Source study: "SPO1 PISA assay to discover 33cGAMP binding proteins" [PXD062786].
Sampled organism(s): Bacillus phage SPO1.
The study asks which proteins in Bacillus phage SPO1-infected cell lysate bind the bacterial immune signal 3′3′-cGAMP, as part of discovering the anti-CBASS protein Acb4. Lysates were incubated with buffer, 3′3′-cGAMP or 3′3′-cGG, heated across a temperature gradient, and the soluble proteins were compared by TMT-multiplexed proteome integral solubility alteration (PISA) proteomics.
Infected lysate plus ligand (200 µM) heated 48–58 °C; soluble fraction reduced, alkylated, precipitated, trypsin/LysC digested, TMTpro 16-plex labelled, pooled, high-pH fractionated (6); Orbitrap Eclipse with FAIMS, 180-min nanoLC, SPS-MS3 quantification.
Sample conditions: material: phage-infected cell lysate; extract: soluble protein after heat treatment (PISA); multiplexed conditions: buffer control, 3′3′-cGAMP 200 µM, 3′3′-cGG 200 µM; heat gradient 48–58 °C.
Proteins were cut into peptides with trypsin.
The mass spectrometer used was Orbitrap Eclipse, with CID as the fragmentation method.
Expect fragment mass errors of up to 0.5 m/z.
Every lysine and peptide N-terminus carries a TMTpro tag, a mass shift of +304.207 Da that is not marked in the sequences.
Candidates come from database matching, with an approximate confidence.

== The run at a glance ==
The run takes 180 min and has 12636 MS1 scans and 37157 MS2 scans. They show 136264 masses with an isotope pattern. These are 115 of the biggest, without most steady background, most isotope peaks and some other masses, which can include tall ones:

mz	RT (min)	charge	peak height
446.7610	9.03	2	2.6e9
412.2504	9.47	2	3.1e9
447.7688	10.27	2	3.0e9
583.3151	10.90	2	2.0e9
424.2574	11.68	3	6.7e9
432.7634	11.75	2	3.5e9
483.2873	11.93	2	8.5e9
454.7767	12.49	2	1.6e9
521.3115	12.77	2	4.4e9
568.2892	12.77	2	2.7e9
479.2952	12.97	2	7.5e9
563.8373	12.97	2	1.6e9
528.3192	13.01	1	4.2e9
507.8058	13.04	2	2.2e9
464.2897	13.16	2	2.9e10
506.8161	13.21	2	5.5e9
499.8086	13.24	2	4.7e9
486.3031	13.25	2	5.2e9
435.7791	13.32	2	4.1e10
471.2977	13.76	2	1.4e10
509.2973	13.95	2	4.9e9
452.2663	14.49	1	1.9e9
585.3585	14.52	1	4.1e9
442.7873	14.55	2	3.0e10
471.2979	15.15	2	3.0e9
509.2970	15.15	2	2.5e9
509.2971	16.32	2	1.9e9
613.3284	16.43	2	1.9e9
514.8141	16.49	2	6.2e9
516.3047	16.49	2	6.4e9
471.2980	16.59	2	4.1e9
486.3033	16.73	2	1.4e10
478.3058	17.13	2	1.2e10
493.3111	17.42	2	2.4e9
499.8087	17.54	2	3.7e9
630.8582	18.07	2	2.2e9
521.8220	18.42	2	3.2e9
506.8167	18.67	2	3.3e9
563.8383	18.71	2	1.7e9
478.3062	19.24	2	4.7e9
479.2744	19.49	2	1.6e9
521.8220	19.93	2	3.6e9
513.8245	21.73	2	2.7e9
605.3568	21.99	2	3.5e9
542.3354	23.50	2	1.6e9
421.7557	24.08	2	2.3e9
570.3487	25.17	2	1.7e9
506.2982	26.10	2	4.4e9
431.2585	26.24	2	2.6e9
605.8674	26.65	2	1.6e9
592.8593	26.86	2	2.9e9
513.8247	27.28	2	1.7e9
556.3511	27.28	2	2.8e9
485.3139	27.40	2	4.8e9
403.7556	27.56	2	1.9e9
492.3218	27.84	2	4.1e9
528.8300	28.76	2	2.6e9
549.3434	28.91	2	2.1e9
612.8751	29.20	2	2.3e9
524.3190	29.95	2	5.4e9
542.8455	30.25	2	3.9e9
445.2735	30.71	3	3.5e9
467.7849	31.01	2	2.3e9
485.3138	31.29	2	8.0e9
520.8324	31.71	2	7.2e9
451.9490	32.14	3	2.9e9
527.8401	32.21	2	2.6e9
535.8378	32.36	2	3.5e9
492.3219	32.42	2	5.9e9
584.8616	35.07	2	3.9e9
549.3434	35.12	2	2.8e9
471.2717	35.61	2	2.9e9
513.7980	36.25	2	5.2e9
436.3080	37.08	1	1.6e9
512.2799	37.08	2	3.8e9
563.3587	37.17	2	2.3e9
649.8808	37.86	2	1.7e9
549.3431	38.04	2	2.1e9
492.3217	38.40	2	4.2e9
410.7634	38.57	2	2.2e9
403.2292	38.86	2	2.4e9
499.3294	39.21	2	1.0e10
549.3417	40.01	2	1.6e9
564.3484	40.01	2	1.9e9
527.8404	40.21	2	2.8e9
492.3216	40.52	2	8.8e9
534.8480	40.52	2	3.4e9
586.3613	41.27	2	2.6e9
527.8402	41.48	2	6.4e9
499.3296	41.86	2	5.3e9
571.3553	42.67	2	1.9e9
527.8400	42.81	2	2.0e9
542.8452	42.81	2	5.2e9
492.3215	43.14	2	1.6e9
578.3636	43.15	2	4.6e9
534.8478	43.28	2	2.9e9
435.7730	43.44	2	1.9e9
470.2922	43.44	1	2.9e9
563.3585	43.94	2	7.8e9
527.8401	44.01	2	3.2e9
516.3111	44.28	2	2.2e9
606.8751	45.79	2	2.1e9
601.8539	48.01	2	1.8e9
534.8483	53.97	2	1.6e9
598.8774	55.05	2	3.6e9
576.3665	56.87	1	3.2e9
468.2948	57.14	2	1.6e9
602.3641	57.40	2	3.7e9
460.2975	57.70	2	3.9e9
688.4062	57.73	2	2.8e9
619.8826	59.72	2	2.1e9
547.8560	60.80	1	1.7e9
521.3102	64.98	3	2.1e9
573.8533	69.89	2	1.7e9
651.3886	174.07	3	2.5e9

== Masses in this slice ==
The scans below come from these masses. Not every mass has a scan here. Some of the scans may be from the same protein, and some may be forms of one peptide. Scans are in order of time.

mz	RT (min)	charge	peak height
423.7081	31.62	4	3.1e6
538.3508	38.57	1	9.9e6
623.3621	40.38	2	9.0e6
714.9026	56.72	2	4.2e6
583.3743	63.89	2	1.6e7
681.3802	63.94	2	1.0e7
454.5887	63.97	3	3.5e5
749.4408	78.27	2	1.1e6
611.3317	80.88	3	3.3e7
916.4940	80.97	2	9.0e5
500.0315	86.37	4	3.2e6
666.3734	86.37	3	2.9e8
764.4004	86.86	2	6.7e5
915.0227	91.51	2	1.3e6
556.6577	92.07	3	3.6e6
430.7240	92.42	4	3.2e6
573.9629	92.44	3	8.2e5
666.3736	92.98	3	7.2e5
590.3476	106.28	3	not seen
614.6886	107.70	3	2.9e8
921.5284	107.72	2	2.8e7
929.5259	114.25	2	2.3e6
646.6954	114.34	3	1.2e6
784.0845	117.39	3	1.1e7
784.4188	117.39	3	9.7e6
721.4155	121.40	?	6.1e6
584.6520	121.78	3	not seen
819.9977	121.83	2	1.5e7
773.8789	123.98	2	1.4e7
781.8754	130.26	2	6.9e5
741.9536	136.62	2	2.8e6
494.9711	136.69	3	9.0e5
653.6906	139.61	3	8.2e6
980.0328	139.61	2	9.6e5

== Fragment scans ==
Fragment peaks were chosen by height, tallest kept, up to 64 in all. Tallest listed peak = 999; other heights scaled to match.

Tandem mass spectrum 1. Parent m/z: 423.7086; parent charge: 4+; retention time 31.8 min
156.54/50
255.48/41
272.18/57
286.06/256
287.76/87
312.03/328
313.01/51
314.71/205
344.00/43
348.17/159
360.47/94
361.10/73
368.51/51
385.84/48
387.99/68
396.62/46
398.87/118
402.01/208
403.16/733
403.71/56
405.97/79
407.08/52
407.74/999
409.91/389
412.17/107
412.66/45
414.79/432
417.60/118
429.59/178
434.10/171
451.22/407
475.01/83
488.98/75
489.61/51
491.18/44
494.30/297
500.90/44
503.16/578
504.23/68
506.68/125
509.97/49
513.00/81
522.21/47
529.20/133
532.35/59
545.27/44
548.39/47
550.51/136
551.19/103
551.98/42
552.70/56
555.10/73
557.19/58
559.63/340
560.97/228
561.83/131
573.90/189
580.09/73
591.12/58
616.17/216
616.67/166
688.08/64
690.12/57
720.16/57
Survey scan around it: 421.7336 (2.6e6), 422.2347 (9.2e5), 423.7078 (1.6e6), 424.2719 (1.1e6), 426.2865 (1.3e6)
Identified fragments:
b6²⁺ 503.16
b7²⁺ 559.63
y2 312.03
b6-H2O²⁺ 494.30
b2²⁺ 286.06
y9²⁺ 560.97
b3²⁺ 314.71
y4 573.90
b5²⁺ 429.59
b1 434.10
b10³⁺ 506.68
y6²⁺ 417.60
y4²⁺ 287.76
y5²⁺ 344.00
ID: EHGTEFLM[+15.9949]DHR 0.98

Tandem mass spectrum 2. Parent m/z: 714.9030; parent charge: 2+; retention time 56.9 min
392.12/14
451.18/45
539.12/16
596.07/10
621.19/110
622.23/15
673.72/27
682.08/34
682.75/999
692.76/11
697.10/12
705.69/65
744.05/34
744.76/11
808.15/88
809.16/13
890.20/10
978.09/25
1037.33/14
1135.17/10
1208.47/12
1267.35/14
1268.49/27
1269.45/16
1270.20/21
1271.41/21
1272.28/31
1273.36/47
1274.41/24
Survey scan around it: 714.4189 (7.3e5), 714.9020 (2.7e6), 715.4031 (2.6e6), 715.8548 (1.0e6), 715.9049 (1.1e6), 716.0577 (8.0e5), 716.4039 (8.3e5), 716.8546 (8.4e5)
Identified fragments:
y3 621.19
b5 808.15
precursor-H2O²⁺ 705.69
y1 451.18
b2 539.12
y3 isotope 622.23
b5 isotope 809.16
b3 596.07
ID: SM[+15.9949]GPDGLK 0.99

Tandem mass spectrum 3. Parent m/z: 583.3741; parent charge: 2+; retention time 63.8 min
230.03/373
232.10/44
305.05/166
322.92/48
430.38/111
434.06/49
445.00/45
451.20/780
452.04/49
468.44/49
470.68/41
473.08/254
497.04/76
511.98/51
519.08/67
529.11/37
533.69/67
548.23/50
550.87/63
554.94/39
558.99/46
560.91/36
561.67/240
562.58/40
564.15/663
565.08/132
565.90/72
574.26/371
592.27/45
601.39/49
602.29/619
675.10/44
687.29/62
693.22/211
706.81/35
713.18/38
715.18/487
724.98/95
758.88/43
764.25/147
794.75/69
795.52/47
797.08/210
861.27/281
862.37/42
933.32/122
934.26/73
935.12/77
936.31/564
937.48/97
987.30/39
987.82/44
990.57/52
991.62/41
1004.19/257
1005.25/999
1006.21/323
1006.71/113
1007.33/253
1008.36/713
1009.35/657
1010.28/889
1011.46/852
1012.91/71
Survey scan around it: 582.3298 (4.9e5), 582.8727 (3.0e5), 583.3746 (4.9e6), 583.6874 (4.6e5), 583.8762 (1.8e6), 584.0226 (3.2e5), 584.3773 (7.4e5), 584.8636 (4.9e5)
Identified fragments: nothing assigned
ID: none found

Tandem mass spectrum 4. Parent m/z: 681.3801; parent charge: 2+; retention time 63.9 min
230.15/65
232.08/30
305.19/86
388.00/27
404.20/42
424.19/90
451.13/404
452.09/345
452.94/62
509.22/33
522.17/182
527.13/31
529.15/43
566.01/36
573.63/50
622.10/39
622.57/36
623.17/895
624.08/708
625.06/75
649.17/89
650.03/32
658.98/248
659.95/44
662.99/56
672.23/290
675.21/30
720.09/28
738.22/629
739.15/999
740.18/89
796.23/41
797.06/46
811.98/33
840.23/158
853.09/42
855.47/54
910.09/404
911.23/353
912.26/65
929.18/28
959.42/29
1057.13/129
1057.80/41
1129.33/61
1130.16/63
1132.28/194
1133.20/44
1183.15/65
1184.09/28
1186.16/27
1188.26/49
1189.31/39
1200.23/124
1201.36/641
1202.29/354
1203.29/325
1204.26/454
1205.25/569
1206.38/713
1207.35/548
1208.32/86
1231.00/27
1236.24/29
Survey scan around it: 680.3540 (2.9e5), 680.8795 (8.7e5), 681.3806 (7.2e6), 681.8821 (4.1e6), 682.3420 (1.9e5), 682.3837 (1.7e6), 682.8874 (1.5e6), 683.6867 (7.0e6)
Identified fragments:
b4 739.15
y3 623.17
y4 738.22
y1 451.13
y6 910.09
precursor-H2O²⁺ 672.23
y2 522.17
b5 840.23
a1 424.19
b4 isotope 740.18
b2 509.22
ID: FGDDTAK 0.99

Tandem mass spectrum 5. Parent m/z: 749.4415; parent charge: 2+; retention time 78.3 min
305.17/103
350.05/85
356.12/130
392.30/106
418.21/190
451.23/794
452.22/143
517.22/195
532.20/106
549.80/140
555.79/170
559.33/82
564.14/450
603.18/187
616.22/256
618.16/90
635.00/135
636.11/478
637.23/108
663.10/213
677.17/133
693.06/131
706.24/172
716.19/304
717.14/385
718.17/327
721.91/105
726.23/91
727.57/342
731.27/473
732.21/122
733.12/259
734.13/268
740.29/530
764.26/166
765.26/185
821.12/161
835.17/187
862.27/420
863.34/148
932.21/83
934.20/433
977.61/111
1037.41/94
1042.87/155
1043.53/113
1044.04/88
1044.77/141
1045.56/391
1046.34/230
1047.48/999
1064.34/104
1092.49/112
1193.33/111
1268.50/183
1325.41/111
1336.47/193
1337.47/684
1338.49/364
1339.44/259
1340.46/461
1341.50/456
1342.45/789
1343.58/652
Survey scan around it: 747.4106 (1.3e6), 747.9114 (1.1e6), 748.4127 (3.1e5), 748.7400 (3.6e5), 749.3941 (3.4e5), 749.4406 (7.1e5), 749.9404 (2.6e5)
Identified fragments:
b7 1047.48
y1 451.23
precursor-H2O²⁺ 740.29
b3 636.11
y2 564.14
b6 934.20
y5 862.27
b5 821.12
y5 isotope 863.34
y1 isotope 452.22
y3 677.17
b4 693.06
y6 977.61
b3 isotope 637.23
b3-H2O 618.16
ID: SEDGQLLK 0.99
Protein: Gp28 (28, B6V2L4)

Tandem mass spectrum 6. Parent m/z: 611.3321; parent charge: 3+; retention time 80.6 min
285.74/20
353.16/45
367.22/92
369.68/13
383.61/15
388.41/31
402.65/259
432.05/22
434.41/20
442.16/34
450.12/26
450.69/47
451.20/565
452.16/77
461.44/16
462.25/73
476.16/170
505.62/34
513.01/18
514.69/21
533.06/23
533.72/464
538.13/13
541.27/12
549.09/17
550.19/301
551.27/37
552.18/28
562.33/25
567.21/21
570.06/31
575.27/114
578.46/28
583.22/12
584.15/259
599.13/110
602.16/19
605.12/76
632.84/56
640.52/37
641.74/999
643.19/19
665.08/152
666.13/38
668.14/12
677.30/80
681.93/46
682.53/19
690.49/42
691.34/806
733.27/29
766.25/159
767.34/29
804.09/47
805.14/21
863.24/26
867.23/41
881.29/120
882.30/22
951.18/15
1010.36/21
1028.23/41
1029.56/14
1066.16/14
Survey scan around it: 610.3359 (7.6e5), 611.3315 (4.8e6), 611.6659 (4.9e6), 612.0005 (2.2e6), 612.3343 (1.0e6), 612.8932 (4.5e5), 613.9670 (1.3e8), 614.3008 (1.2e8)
Identified fragments:
b9²⁺ 641.74
b10²⁺ 691.34
y1 451.20
b7²⁺ 533.72
y2 550.19
b5²⁺ 402.65
b8²⁺ 584.15
b6²⁺ 476.16
y4 766.25
y3 665.08
y5 881.29
b8-H2O²⁺ 575.27
b4²⁺ 367.22
y1 isotope 452.16
y6 1028.23
y3 isotope 666.13
y2 isotope 551.27
b1 442.16
b3 570.06
b4 733.27
y4 isotope 767.34
y5 isotope 882.30
y6²⁺ 514.69
ID: HAGYAFDTDVK 0.99

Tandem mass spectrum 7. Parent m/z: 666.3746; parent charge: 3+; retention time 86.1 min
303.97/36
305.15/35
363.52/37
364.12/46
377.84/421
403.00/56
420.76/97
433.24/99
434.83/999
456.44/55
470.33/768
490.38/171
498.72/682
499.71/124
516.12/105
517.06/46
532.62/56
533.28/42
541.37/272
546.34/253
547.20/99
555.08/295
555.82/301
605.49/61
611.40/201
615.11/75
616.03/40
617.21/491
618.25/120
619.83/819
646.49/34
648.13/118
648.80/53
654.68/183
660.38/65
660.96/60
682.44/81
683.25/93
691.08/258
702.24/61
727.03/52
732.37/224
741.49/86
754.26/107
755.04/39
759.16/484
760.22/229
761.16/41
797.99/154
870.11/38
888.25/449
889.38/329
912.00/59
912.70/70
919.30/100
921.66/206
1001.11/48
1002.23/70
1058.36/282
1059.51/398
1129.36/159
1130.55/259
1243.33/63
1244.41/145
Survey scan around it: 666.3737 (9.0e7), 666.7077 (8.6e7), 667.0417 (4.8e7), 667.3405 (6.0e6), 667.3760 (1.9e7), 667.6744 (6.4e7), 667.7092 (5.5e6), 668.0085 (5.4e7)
Identified fragments:
b5²⁺ 434.83
b9²⁺ 619.83
b6²⁺ 470.33
b7²⁺ 498.72
b3 617.21
y7 759.16
y8 888.25
b4²⁺ 377.84
y8 isotope 889.38
b8²⁺ 555.82
y10 1058.36
y13²⁺ 691.08
b2 or b8-H2O²⁺ 546.34
y7 isotope 760.22
b12-H2O²⁺ 732.37
y11 1129.36
b13²⁺ 797.99
b3 isotope 618.25
b10²⁺ 648.13
b4 754.26
y4 516.12
b1 433.24
b11-NH3²⁺ or b11-H2O²⁺ 683.25
b12²⁺ 741.49
y5 615.11
precursor-H2O³⁺ 660.38
y12 1243.33
y6 702.24
b15²⁺ 912.00
y3 403.00
y4 isotope 517.06
y2 303.97
ID: QIAHNAGLEGSVIVER 0.99

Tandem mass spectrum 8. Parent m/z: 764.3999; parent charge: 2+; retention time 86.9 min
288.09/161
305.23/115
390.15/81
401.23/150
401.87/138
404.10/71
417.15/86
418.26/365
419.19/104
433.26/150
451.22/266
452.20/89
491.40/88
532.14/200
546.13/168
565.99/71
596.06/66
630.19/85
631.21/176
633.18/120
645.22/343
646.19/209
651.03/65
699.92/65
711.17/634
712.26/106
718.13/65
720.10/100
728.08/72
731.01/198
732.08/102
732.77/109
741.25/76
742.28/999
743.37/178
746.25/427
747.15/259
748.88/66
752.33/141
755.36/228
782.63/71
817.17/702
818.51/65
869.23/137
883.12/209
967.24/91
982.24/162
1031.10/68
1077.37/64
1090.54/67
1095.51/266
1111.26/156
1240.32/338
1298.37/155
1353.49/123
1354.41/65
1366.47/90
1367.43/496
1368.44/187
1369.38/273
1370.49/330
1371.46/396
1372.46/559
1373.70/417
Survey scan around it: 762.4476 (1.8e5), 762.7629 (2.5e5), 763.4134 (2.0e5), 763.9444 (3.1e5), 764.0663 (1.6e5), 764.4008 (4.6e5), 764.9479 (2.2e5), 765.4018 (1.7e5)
Identified fragments:
y7 817.17
b3 711.17
b8 1240.32
y9 1095.51
precursor-H2O²⁺ 755.36
y4 546.13
b6 982.24
y2 288.09
b7 1111.26
b1 433.26
b5 869.23
b9 1353.49
b3 isotope 712.26
y3 417.15
b2 596.06
b9 isotope 1354.41
y9-H2O 1077.37
ID: QYDSAIEEIR 0.99
Protein: Gp28 (28, B6V2L4)

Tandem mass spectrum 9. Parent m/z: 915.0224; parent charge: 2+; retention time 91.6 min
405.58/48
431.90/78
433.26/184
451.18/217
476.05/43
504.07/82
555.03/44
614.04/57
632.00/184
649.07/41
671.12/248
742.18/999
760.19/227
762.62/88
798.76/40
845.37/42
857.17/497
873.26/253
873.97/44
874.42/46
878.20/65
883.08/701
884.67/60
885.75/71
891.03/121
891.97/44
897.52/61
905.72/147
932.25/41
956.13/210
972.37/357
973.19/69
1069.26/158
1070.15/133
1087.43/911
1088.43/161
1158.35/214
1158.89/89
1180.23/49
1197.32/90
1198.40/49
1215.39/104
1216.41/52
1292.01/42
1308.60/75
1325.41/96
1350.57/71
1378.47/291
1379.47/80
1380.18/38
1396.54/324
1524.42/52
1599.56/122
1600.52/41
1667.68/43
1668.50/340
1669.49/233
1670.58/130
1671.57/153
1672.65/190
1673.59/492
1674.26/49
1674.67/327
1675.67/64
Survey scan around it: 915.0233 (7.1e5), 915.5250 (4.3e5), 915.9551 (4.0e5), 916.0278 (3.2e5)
Identified fragments:
y4 742.18
b7 1087.43
y5 857.17
b6 972.37
y10 1396.54
b10 1378.47
b5 873.26
y3 671.12
b4 760.19
y1 451.18
b8 1158.35
y6 956.13
b1 or y1-H2O 433.26
b3 632.00
b7 isotope 1088.43
y7 or b7-H2O 1069.26
precursor-H2O²⁺ 905.72
b9 1215.39
y9 1325.41
y8 or b9-H2O 1197.32
b2 504.07
b10 isotope 1379.47
y9-NH3 1308.60
a10 1350.57
b6 isotope 973.19
b9 isotope 1216.41
a2 476.05
a5 845.37
ID: QAQQLVDAGYK 0.99

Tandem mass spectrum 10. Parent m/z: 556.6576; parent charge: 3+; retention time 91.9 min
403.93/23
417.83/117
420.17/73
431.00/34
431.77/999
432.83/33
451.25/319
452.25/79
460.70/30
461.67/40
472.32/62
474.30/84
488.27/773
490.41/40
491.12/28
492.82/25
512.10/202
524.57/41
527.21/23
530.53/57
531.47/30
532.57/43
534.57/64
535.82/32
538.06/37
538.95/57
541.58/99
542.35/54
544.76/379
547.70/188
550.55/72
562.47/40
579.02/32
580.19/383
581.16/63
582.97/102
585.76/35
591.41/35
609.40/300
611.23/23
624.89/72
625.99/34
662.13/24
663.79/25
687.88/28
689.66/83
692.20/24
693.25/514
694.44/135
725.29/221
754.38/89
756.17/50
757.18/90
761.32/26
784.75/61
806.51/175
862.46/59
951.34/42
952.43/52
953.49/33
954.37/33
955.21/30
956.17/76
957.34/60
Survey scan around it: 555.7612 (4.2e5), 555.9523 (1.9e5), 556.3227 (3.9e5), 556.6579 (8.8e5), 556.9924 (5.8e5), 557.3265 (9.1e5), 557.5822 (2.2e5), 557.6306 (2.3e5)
Identified fragments: nothing assigned
ID: none found

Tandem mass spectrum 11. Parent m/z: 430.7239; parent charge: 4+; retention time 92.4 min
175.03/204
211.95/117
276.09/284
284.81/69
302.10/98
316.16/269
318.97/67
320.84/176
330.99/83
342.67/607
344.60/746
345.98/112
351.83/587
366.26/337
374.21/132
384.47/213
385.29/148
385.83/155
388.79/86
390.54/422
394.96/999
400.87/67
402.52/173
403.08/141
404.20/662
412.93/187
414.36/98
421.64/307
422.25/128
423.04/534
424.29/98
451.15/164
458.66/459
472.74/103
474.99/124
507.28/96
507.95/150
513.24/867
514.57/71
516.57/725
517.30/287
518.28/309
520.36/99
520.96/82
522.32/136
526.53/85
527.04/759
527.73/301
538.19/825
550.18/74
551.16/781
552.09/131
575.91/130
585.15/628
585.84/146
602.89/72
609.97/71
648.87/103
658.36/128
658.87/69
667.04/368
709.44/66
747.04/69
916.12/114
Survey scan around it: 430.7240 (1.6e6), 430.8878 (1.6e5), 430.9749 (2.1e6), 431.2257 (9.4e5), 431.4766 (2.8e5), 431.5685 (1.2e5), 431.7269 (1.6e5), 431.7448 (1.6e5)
Identified fragments:
b7³⁺ 394.96
y4 538.19
b2 551.16
b6²⁺ 527.04
b3²⁺ 344.60
y8²⁺ 516.57
b1 404.20
y9²⁺ 585.15
b6³⁺ 351.83
y3 423.04
b5²⁺ 458.66
y9³⁺ 390.54
b6-H2O²⁺ 518.28
y2 276.09
y1 175.03
y6²⁺ 402.52
y7-H2O²⁺ 451.15
b2 isotope 552.09
y10²⁺ 658.87
ID: VFHLDHEDFTR 0.99

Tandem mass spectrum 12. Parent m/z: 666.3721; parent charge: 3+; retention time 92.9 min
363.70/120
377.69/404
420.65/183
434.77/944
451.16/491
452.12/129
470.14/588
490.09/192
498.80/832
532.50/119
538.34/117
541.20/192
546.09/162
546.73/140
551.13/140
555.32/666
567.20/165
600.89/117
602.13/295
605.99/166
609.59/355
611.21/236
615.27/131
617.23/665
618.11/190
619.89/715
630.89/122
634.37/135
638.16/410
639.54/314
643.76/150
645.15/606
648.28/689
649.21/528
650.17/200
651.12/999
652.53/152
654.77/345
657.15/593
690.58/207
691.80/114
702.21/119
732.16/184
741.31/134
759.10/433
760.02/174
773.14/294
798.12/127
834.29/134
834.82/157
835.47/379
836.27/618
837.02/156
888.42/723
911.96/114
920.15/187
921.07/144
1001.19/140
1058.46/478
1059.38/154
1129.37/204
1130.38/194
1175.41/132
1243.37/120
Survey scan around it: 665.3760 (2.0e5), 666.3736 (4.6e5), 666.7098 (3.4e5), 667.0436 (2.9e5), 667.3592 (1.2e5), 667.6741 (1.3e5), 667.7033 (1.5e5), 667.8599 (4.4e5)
The same precursor as scan 7, but 7 min later. Shared peaks include that scan's b15²⁺, y5, y6, y7, y8, y10, y11 and y12.
Identified fragments:
b5²⁺ 434.77
b7²⁺ 498.80
y8 888.42
b9²⁺ 619.89
b10²⁺ 648.28
b8²⁺ 555.32
b3 617.23
b6²⁺ 470.14
y10 1058.46
y7 759.10
b4²⁺ 377.69
y11 1129.37
b3 isotope 618.11
y7 isotope 760.02
b2 546.09
y10 isotope 1059.38
b12²⁺ or y7-H2O 741.31
y5 615.27
b13²⁺ 798.12
y12 1243.37
y6 702.21
b15²⁺ 911.96
ID: QIAHNAGLEGSVIVER 0.99

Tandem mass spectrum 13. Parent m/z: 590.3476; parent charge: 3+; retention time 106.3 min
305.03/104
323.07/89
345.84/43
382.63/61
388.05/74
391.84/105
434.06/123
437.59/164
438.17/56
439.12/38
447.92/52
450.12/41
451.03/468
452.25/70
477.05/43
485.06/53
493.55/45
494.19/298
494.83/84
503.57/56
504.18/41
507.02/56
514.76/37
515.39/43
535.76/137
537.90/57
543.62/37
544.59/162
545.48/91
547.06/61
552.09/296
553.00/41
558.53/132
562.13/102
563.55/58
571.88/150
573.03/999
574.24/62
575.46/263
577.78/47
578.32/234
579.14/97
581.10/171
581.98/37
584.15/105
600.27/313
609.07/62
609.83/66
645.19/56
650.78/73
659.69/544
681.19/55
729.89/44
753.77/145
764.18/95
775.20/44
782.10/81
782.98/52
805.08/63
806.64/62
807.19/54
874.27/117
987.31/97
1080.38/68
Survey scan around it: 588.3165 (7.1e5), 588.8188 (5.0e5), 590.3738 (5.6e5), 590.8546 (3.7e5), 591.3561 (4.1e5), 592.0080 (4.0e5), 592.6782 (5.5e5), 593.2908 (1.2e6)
Identified fragments:
b9²⁺ 659.69
y1 451.03
b8-H2O²⁺ 600.27
b6²⁺ 494.19
y2 552.09
b5²⁺ 437.59
b7²⁺ 544.59
b7-H2O²⁺ 535.76
y1-NH3 434.06
b5 874.27
precursor-H2O³⁺ 584.15
y4²⁺ 391.84
b6 987.31
y4-H2O 764.18
y4 782.10
y3 681.19
y4 isotope 782.98
b4 775.20
y2 isotope 553.00
ID: LDQNVITETK 0.99

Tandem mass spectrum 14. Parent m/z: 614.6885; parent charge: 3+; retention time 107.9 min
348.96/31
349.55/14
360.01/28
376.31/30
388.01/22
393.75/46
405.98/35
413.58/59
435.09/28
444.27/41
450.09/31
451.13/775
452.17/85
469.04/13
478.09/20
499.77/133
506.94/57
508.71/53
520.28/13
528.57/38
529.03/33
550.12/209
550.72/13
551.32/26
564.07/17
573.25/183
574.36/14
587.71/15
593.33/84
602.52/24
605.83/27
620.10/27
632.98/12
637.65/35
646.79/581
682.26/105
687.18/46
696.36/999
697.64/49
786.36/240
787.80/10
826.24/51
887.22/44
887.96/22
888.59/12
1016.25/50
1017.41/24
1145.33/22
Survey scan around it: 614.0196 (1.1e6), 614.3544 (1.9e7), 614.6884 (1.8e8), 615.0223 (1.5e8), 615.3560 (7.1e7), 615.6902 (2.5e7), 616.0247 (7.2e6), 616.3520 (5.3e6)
Identified fragments:
b10²⁺ 696.36
y1 451.13
b9²⁺ 646.79
b5 786.36
y2 550.12
b8²⁺ 573.25
b7-H2O²⁺ 499.77
y1 isotope 452.17
y4²⁺ 413.58
b7²⁺ 508.71
y4 826.24
b7 1016.25
b5²⁺ 393.75
b4 687.18
b6 887.22
b6²⁺ 444.27
y6²⁺ 528.57
b9-H2O²⁺ 637.65
y3²⁺ 348.96
b6-H2O²⁺ 435.09
b7 isotope 1017.41
b8 1145.33
y5²⁺ 478.09
ID: APTLVTEEM[+15.9949]VK 0.99

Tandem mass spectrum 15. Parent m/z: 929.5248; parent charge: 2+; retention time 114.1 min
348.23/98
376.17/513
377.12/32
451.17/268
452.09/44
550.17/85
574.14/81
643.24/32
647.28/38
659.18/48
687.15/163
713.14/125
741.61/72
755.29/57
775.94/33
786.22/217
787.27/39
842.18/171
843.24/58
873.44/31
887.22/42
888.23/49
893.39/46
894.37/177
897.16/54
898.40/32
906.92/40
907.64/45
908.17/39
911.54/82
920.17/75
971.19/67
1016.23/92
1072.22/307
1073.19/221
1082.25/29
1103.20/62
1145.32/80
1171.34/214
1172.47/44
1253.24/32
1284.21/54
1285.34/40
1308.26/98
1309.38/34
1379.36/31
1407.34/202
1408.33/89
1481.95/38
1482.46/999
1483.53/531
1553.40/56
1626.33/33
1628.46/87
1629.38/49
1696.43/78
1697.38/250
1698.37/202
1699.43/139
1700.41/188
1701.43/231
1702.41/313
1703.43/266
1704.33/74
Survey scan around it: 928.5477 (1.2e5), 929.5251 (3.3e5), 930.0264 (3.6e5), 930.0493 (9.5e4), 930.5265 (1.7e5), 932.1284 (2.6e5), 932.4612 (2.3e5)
Compared with scan 14, the neutral mass is about 15.99 Da heavier. Shared peaks include that scan's b4, b5, b6, b7, b8, y1 and y2. Moved by the same mass: scan 14's y4 to 842.18.
Identified fragments:
y10 1482.46
y10 isotope 1483.53
b1 376.17
y6 1072.22
y1 451.17
y6 isotope 1073.19
b5 786.22
y7 1171.34
b10 1407.34
y4 842.18
b4 687.15
y3 713.14
b9 1308.26
a1 or y3-H2O²⁺ 348.23
b7 1016.23
b10 isotope 1408.33
y2 550.17
b3 574.14
b8 1145.32
precursor-H2O²⁺ 920.17
y10²⁺ 741.61
y5 971.19
y4 isotope 843.24
a4 659.18
y1 isotope 452.09
y7 isotope 1172.47
b6 887.22
b5 isotope 787.27
b9 isotope 1309.38
b1 isotope 377.12
ID: APTLVTEEM[+31.9898]VK 0.90

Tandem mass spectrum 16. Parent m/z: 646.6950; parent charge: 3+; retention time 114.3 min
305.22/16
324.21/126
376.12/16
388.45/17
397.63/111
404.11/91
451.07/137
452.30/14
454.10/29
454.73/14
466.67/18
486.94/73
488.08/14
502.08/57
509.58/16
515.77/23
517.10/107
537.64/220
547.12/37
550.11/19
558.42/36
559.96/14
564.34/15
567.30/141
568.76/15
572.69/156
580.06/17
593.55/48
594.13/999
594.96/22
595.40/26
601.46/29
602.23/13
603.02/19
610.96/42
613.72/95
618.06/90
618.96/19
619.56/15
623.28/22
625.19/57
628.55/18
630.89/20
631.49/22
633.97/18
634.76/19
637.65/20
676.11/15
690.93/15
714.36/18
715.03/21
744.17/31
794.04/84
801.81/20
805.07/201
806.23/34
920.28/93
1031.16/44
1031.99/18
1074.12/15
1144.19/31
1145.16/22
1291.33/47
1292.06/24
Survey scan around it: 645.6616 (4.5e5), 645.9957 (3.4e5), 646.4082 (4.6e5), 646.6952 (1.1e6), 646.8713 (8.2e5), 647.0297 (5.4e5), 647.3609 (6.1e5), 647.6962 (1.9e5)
Identified fragments:
b4 805.07
b7²⁺ 572.69
y7²⁺ 567.30
y1 451.07
y3²⁺ 324.21
y4²⁺ 397.63
y4 794.04
b8 1291.33
b6 1031.16
b4 isotope 806.23
b7 1144.19
y5²⁺ 454.10
b7 isotope 1145.16
y8²⁺ 631.49
b6 isotope 1031.99
ID: EEIEPEIM[+15.9949]PVK 0.98

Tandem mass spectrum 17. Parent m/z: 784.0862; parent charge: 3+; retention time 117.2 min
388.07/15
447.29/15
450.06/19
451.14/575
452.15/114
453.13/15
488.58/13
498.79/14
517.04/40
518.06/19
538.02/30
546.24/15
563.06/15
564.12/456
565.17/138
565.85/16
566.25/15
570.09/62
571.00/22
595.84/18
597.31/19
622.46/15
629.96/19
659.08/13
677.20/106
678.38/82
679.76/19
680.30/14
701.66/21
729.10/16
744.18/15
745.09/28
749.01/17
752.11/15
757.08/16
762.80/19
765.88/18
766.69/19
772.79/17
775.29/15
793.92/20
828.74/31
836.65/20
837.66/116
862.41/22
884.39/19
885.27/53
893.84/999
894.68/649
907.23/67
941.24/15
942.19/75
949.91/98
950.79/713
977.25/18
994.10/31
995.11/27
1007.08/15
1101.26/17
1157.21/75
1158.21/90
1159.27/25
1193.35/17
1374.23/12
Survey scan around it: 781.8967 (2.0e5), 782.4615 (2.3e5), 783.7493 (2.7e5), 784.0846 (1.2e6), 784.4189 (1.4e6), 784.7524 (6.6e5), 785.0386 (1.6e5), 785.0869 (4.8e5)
Against scan 5, the neutral mass is about 852.37 Da heavier. The peaks in common include scan 5's y1, y2, y3 and y5.
Identified fragments:
b13²⁺ 893.84
b14²⁺ 950.79
y1 451.14
y2 564.12
y2 isotope 565.17
b12²⁺ 837.66
y3 677.20
y14²⁺ 949.91
b7 1157.21
b7-H2O²⁺ 570.09
b6 994.10
y5 862.41
ID: M[+15.9949]VENVTYSEDGQLLK 0.99
Protein: Gp28 (28, B6V2L4)

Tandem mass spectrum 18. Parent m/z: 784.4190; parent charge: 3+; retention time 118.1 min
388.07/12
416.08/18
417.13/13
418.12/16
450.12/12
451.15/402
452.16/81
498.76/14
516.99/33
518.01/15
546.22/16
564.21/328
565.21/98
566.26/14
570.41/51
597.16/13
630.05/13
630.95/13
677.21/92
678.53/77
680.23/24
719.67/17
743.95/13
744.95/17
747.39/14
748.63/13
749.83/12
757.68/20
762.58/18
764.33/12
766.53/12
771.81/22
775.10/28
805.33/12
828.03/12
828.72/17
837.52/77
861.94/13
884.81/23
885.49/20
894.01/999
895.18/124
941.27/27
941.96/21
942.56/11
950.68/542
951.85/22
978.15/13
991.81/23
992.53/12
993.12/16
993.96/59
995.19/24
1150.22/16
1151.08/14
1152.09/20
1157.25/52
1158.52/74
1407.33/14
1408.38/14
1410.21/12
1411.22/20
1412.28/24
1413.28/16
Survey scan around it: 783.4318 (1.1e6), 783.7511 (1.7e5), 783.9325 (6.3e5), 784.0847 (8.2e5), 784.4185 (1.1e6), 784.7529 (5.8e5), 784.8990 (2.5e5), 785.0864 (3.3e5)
Identified fragments:
b13²⁺ 894.01
b14²⁺ 950.68
y1 451.15
y2 564.21
y2 isotope 565.21
y3 677.21
b12²⁺ 837.52
b7 1157.25
b7-H2O²⁺ 570.41
b3 680.23
b13-H2O²⁺ 884.81
ID: M[+15.9949]VENVTYSEDGQLLK at M+1 0.99
Protein: Gp28 (28, B6V2L4)

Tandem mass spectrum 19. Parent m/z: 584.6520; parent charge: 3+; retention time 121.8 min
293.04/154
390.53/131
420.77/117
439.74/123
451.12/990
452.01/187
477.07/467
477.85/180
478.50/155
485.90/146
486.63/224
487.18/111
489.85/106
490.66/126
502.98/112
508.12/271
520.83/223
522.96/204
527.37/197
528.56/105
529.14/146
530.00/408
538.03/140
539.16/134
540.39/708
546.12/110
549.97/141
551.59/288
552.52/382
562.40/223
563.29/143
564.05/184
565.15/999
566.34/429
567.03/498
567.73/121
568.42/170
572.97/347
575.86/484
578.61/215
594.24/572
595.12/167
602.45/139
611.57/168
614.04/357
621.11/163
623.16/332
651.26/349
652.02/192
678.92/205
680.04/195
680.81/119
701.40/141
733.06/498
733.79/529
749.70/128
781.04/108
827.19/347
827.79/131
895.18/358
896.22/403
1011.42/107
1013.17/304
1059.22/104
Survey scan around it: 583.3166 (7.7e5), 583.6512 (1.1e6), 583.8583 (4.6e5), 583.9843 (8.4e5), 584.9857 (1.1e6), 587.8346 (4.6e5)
Identified fragments:
y2 565.15
y1 451.12
b7²⁺ or y7²⁺ 594.24
y2 isotope 566.34
b6²⁺ 530.00
b5 895.18
a3 or b8²⁺ 651.26
y5²⁺ 486.63
b6-H2O²⁺ 520.83
precursor-H2O³⁺ 578.61
b4²⁺ 390.53
ID: FNITDYENK 0.99

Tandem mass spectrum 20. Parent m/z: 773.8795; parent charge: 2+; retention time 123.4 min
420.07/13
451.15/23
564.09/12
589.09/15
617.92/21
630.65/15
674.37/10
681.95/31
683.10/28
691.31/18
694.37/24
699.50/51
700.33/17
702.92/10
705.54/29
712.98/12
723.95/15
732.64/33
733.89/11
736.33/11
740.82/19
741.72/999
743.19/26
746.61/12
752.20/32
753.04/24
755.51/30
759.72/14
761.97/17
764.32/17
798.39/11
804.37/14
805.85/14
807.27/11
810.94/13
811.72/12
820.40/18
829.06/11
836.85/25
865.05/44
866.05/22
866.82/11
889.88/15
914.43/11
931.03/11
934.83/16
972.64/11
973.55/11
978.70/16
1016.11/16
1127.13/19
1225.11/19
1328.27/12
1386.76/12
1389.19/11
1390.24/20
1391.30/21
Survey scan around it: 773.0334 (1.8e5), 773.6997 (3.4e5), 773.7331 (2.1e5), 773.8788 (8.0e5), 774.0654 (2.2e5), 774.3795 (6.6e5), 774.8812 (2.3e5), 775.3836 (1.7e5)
Identified fragments:
y7 865.05
b3 681.95
y7 isotope 866.05
ID: DM[+15.9949]DEFGPIFR 0.30
Protein: Gp28 (28, B6V2L4), if the peptide is right

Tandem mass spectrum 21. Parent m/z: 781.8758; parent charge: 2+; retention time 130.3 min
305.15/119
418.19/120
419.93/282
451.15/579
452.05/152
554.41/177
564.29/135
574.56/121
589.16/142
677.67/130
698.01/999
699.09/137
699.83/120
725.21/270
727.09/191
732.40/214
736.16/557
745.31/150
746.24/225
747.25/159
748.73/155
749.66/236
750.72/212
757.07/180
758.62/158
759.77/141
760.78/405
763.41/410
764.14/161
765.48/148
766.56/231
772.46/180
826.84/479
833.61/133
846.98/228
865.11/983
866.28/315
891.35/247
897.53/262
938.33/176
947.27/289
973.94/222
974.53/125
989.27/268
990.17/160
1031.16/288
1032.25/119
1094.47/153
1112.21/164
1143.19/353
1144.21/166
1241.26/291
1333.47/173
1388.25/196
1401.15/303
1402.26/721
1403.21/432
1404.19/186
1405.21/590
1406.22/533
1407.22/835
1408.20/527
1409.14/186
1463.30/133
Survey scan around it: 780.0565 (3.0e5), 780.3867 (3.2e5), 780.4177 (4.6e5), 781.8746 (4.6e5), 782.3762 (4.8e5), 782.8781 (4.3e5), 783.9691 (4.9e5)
Identified fragments:
b3 698.01
y7 865.11
y6 736.16
y9 1143.19
y7 isotope 866.28
b8 1241.26
b6 1031.16
b1 419.93
b9 1388.25
precursor-H2O²⁺ 772.46
y9 isotope 1144.21
y5 589.16
b3 isotope 699.09
b6 isotope 1032.25
ID: DM[+31.9898]DEFGPIFR 0.85
Protein: Gp28 (28, B6V2L4)

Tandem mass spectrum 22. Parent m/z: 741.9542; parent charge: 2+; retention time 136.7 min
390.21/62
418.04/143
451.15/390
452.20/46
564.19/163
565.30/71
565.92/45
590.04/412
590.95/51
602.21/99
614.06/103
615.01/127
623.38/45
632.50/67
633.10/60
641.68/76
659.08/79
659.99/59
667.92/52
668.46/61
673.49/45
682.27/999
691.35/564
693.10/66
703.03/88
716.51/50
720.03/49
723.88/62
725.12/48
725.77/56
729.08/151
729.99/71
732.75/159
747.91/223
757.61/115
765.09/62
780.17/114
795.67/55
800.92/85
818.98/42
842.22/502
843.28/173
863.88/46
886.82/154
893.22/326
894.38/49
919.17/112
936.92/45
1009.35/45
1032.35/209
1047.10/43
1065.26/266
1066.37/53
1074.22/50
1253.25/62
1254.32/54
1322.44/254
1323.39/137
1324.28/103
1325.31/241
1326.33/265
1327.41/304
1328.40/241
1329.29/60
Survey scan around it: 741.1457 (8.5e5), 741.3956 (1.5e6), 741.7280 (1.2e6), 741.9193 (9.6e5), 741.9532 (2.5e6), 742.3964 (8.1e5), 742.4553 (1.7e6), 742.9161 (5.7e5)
Identified fragments:
b3 590.04
y1 451.15
y5 893.22
y7 1065.26
b7 1032.35
y2 564.19
precursor-H2O²⁺ 732.75
b1 418.04
y4 780.17
b6 919.17
b4 703.03
y2 isotope 565.30
y3 693.10
y7 isotope 1066.37
b3 isotope 590.95
y5 isotope 894.38
y1 isotope 452.20
ID: IGDLSELK 0.98

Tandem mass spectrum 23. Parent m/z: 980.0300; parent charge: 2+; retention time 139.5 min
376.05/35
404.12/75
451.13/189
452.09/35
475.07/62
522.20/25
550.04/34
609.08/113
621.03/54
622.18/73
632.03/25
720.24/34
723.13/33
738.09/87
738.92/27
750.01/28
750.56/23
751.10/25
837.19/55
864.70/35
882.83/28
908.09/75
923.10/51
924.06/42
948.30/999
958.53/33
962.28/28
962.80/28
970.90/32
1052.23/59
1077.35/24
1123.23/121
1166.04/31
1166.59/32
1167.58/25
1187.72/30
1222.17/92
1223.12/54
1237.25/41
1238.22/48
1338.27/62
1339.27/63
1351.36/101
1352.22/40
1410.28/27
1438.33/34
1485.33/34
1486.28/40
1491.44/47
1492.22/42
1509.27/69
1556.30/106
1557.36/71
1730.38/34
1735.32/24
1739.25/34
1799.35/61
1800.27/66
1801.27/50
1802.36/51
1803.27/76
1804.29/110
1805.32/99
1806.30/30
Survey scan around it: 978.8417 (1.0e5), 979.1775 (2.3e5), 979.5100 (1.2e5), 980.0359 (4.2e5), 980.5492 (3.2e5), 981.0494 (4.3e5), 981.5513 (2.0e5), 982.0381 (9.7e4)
Identified fragments:
y1 451.13
b9 isotope 1339.27
b9 1338.27
y3 621.03
y1 isotope 452.09
y2 550.04
precursor-H2O²⁺ 970.90
y7 1077.35
ID: EM[+15.9949]DADTLIEAVK 0.90

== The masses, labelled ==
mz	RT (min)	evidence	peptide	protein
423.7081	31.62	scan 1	EHGTEFLM[+15.9949]DHR	-
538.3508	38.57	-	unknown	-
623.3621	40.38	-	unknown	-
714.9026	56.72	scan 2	SM[+15.9949]GPDGLK	-
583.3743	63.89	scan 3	unknown	-
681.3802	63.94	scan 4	FGDDTAK	-
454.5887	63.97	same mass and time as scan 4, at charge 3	FGDDTAK	-
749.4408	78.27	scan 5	SEDGQLLK	Gp28 (B6V2L4)
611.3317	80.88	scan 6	HAGYAFDTDVK	-
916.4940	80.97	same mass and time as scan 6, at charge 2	HAGYAFDTDVK	-
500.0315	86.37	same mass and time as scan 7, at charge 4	QIAHNAGLEGSVIVER	-
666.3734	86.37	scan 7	QIAHNAGLEGSVIVER	-
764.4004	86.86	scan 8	QYDSAIEEIR	Gp28 (B6V2L4)
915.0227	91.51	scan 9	QAQQLVDAGYK	-
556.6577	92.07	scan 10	unknown	-
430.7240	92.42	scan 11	VFHLDHEDFTR	-
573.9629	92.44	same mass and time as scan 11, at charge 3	VFHLDHEDFTR	-
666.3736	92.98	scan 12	QIAHNAGLEGSVIVER	-
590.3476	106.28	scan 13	LDQNVITETK	-
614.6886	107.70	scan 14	APTLVTEEM[+15.9949]VK	-
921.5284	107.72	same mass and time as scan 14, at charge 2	APTLVTEEM[+15.9949]VK	-
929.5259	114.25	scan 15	APTLVTEEM[+31.9898]VK	-
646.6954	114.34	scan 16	EEIEPEIM[+15.9949]PVK	-
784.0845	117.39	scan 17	M[+15.9949]VENVTYSEDGQLLK	Gp28 (B6V2L4)
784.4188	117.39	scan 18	M[+15.9949]VENVTYSEDGQLLK at M+1	Gp28 (B6V2L4)
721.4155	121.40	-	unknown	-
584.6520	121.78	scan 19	FNITDYENK	-
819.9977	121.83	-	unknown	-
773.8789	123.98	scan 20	DM[+15.9949]DEFGPIFR (only a guess)	Gp28 (B6V2L4), if the peptide is right
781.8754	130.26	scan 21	DM[+31.9898]DEFGPIFR	Gp28 (B6V2L4)
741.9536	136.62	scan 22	IGDLSELK	-
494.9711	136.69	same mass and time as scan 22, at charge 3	IGDLSELK	-
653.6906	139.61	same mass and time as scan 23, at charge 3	EM[+15.9949]DADTLIEAVK	-
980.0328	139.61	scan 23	EM[+15.9949]DADTLIEAVK	-

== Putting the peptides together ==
- Scans 5, 8, 17, 18 and 21: 4 peptides of Gp28 (28, B6V2L4). These scans cover residues 1-15, 73-82 and 203-212 of its 225 residues. Scan 20 may belong here too.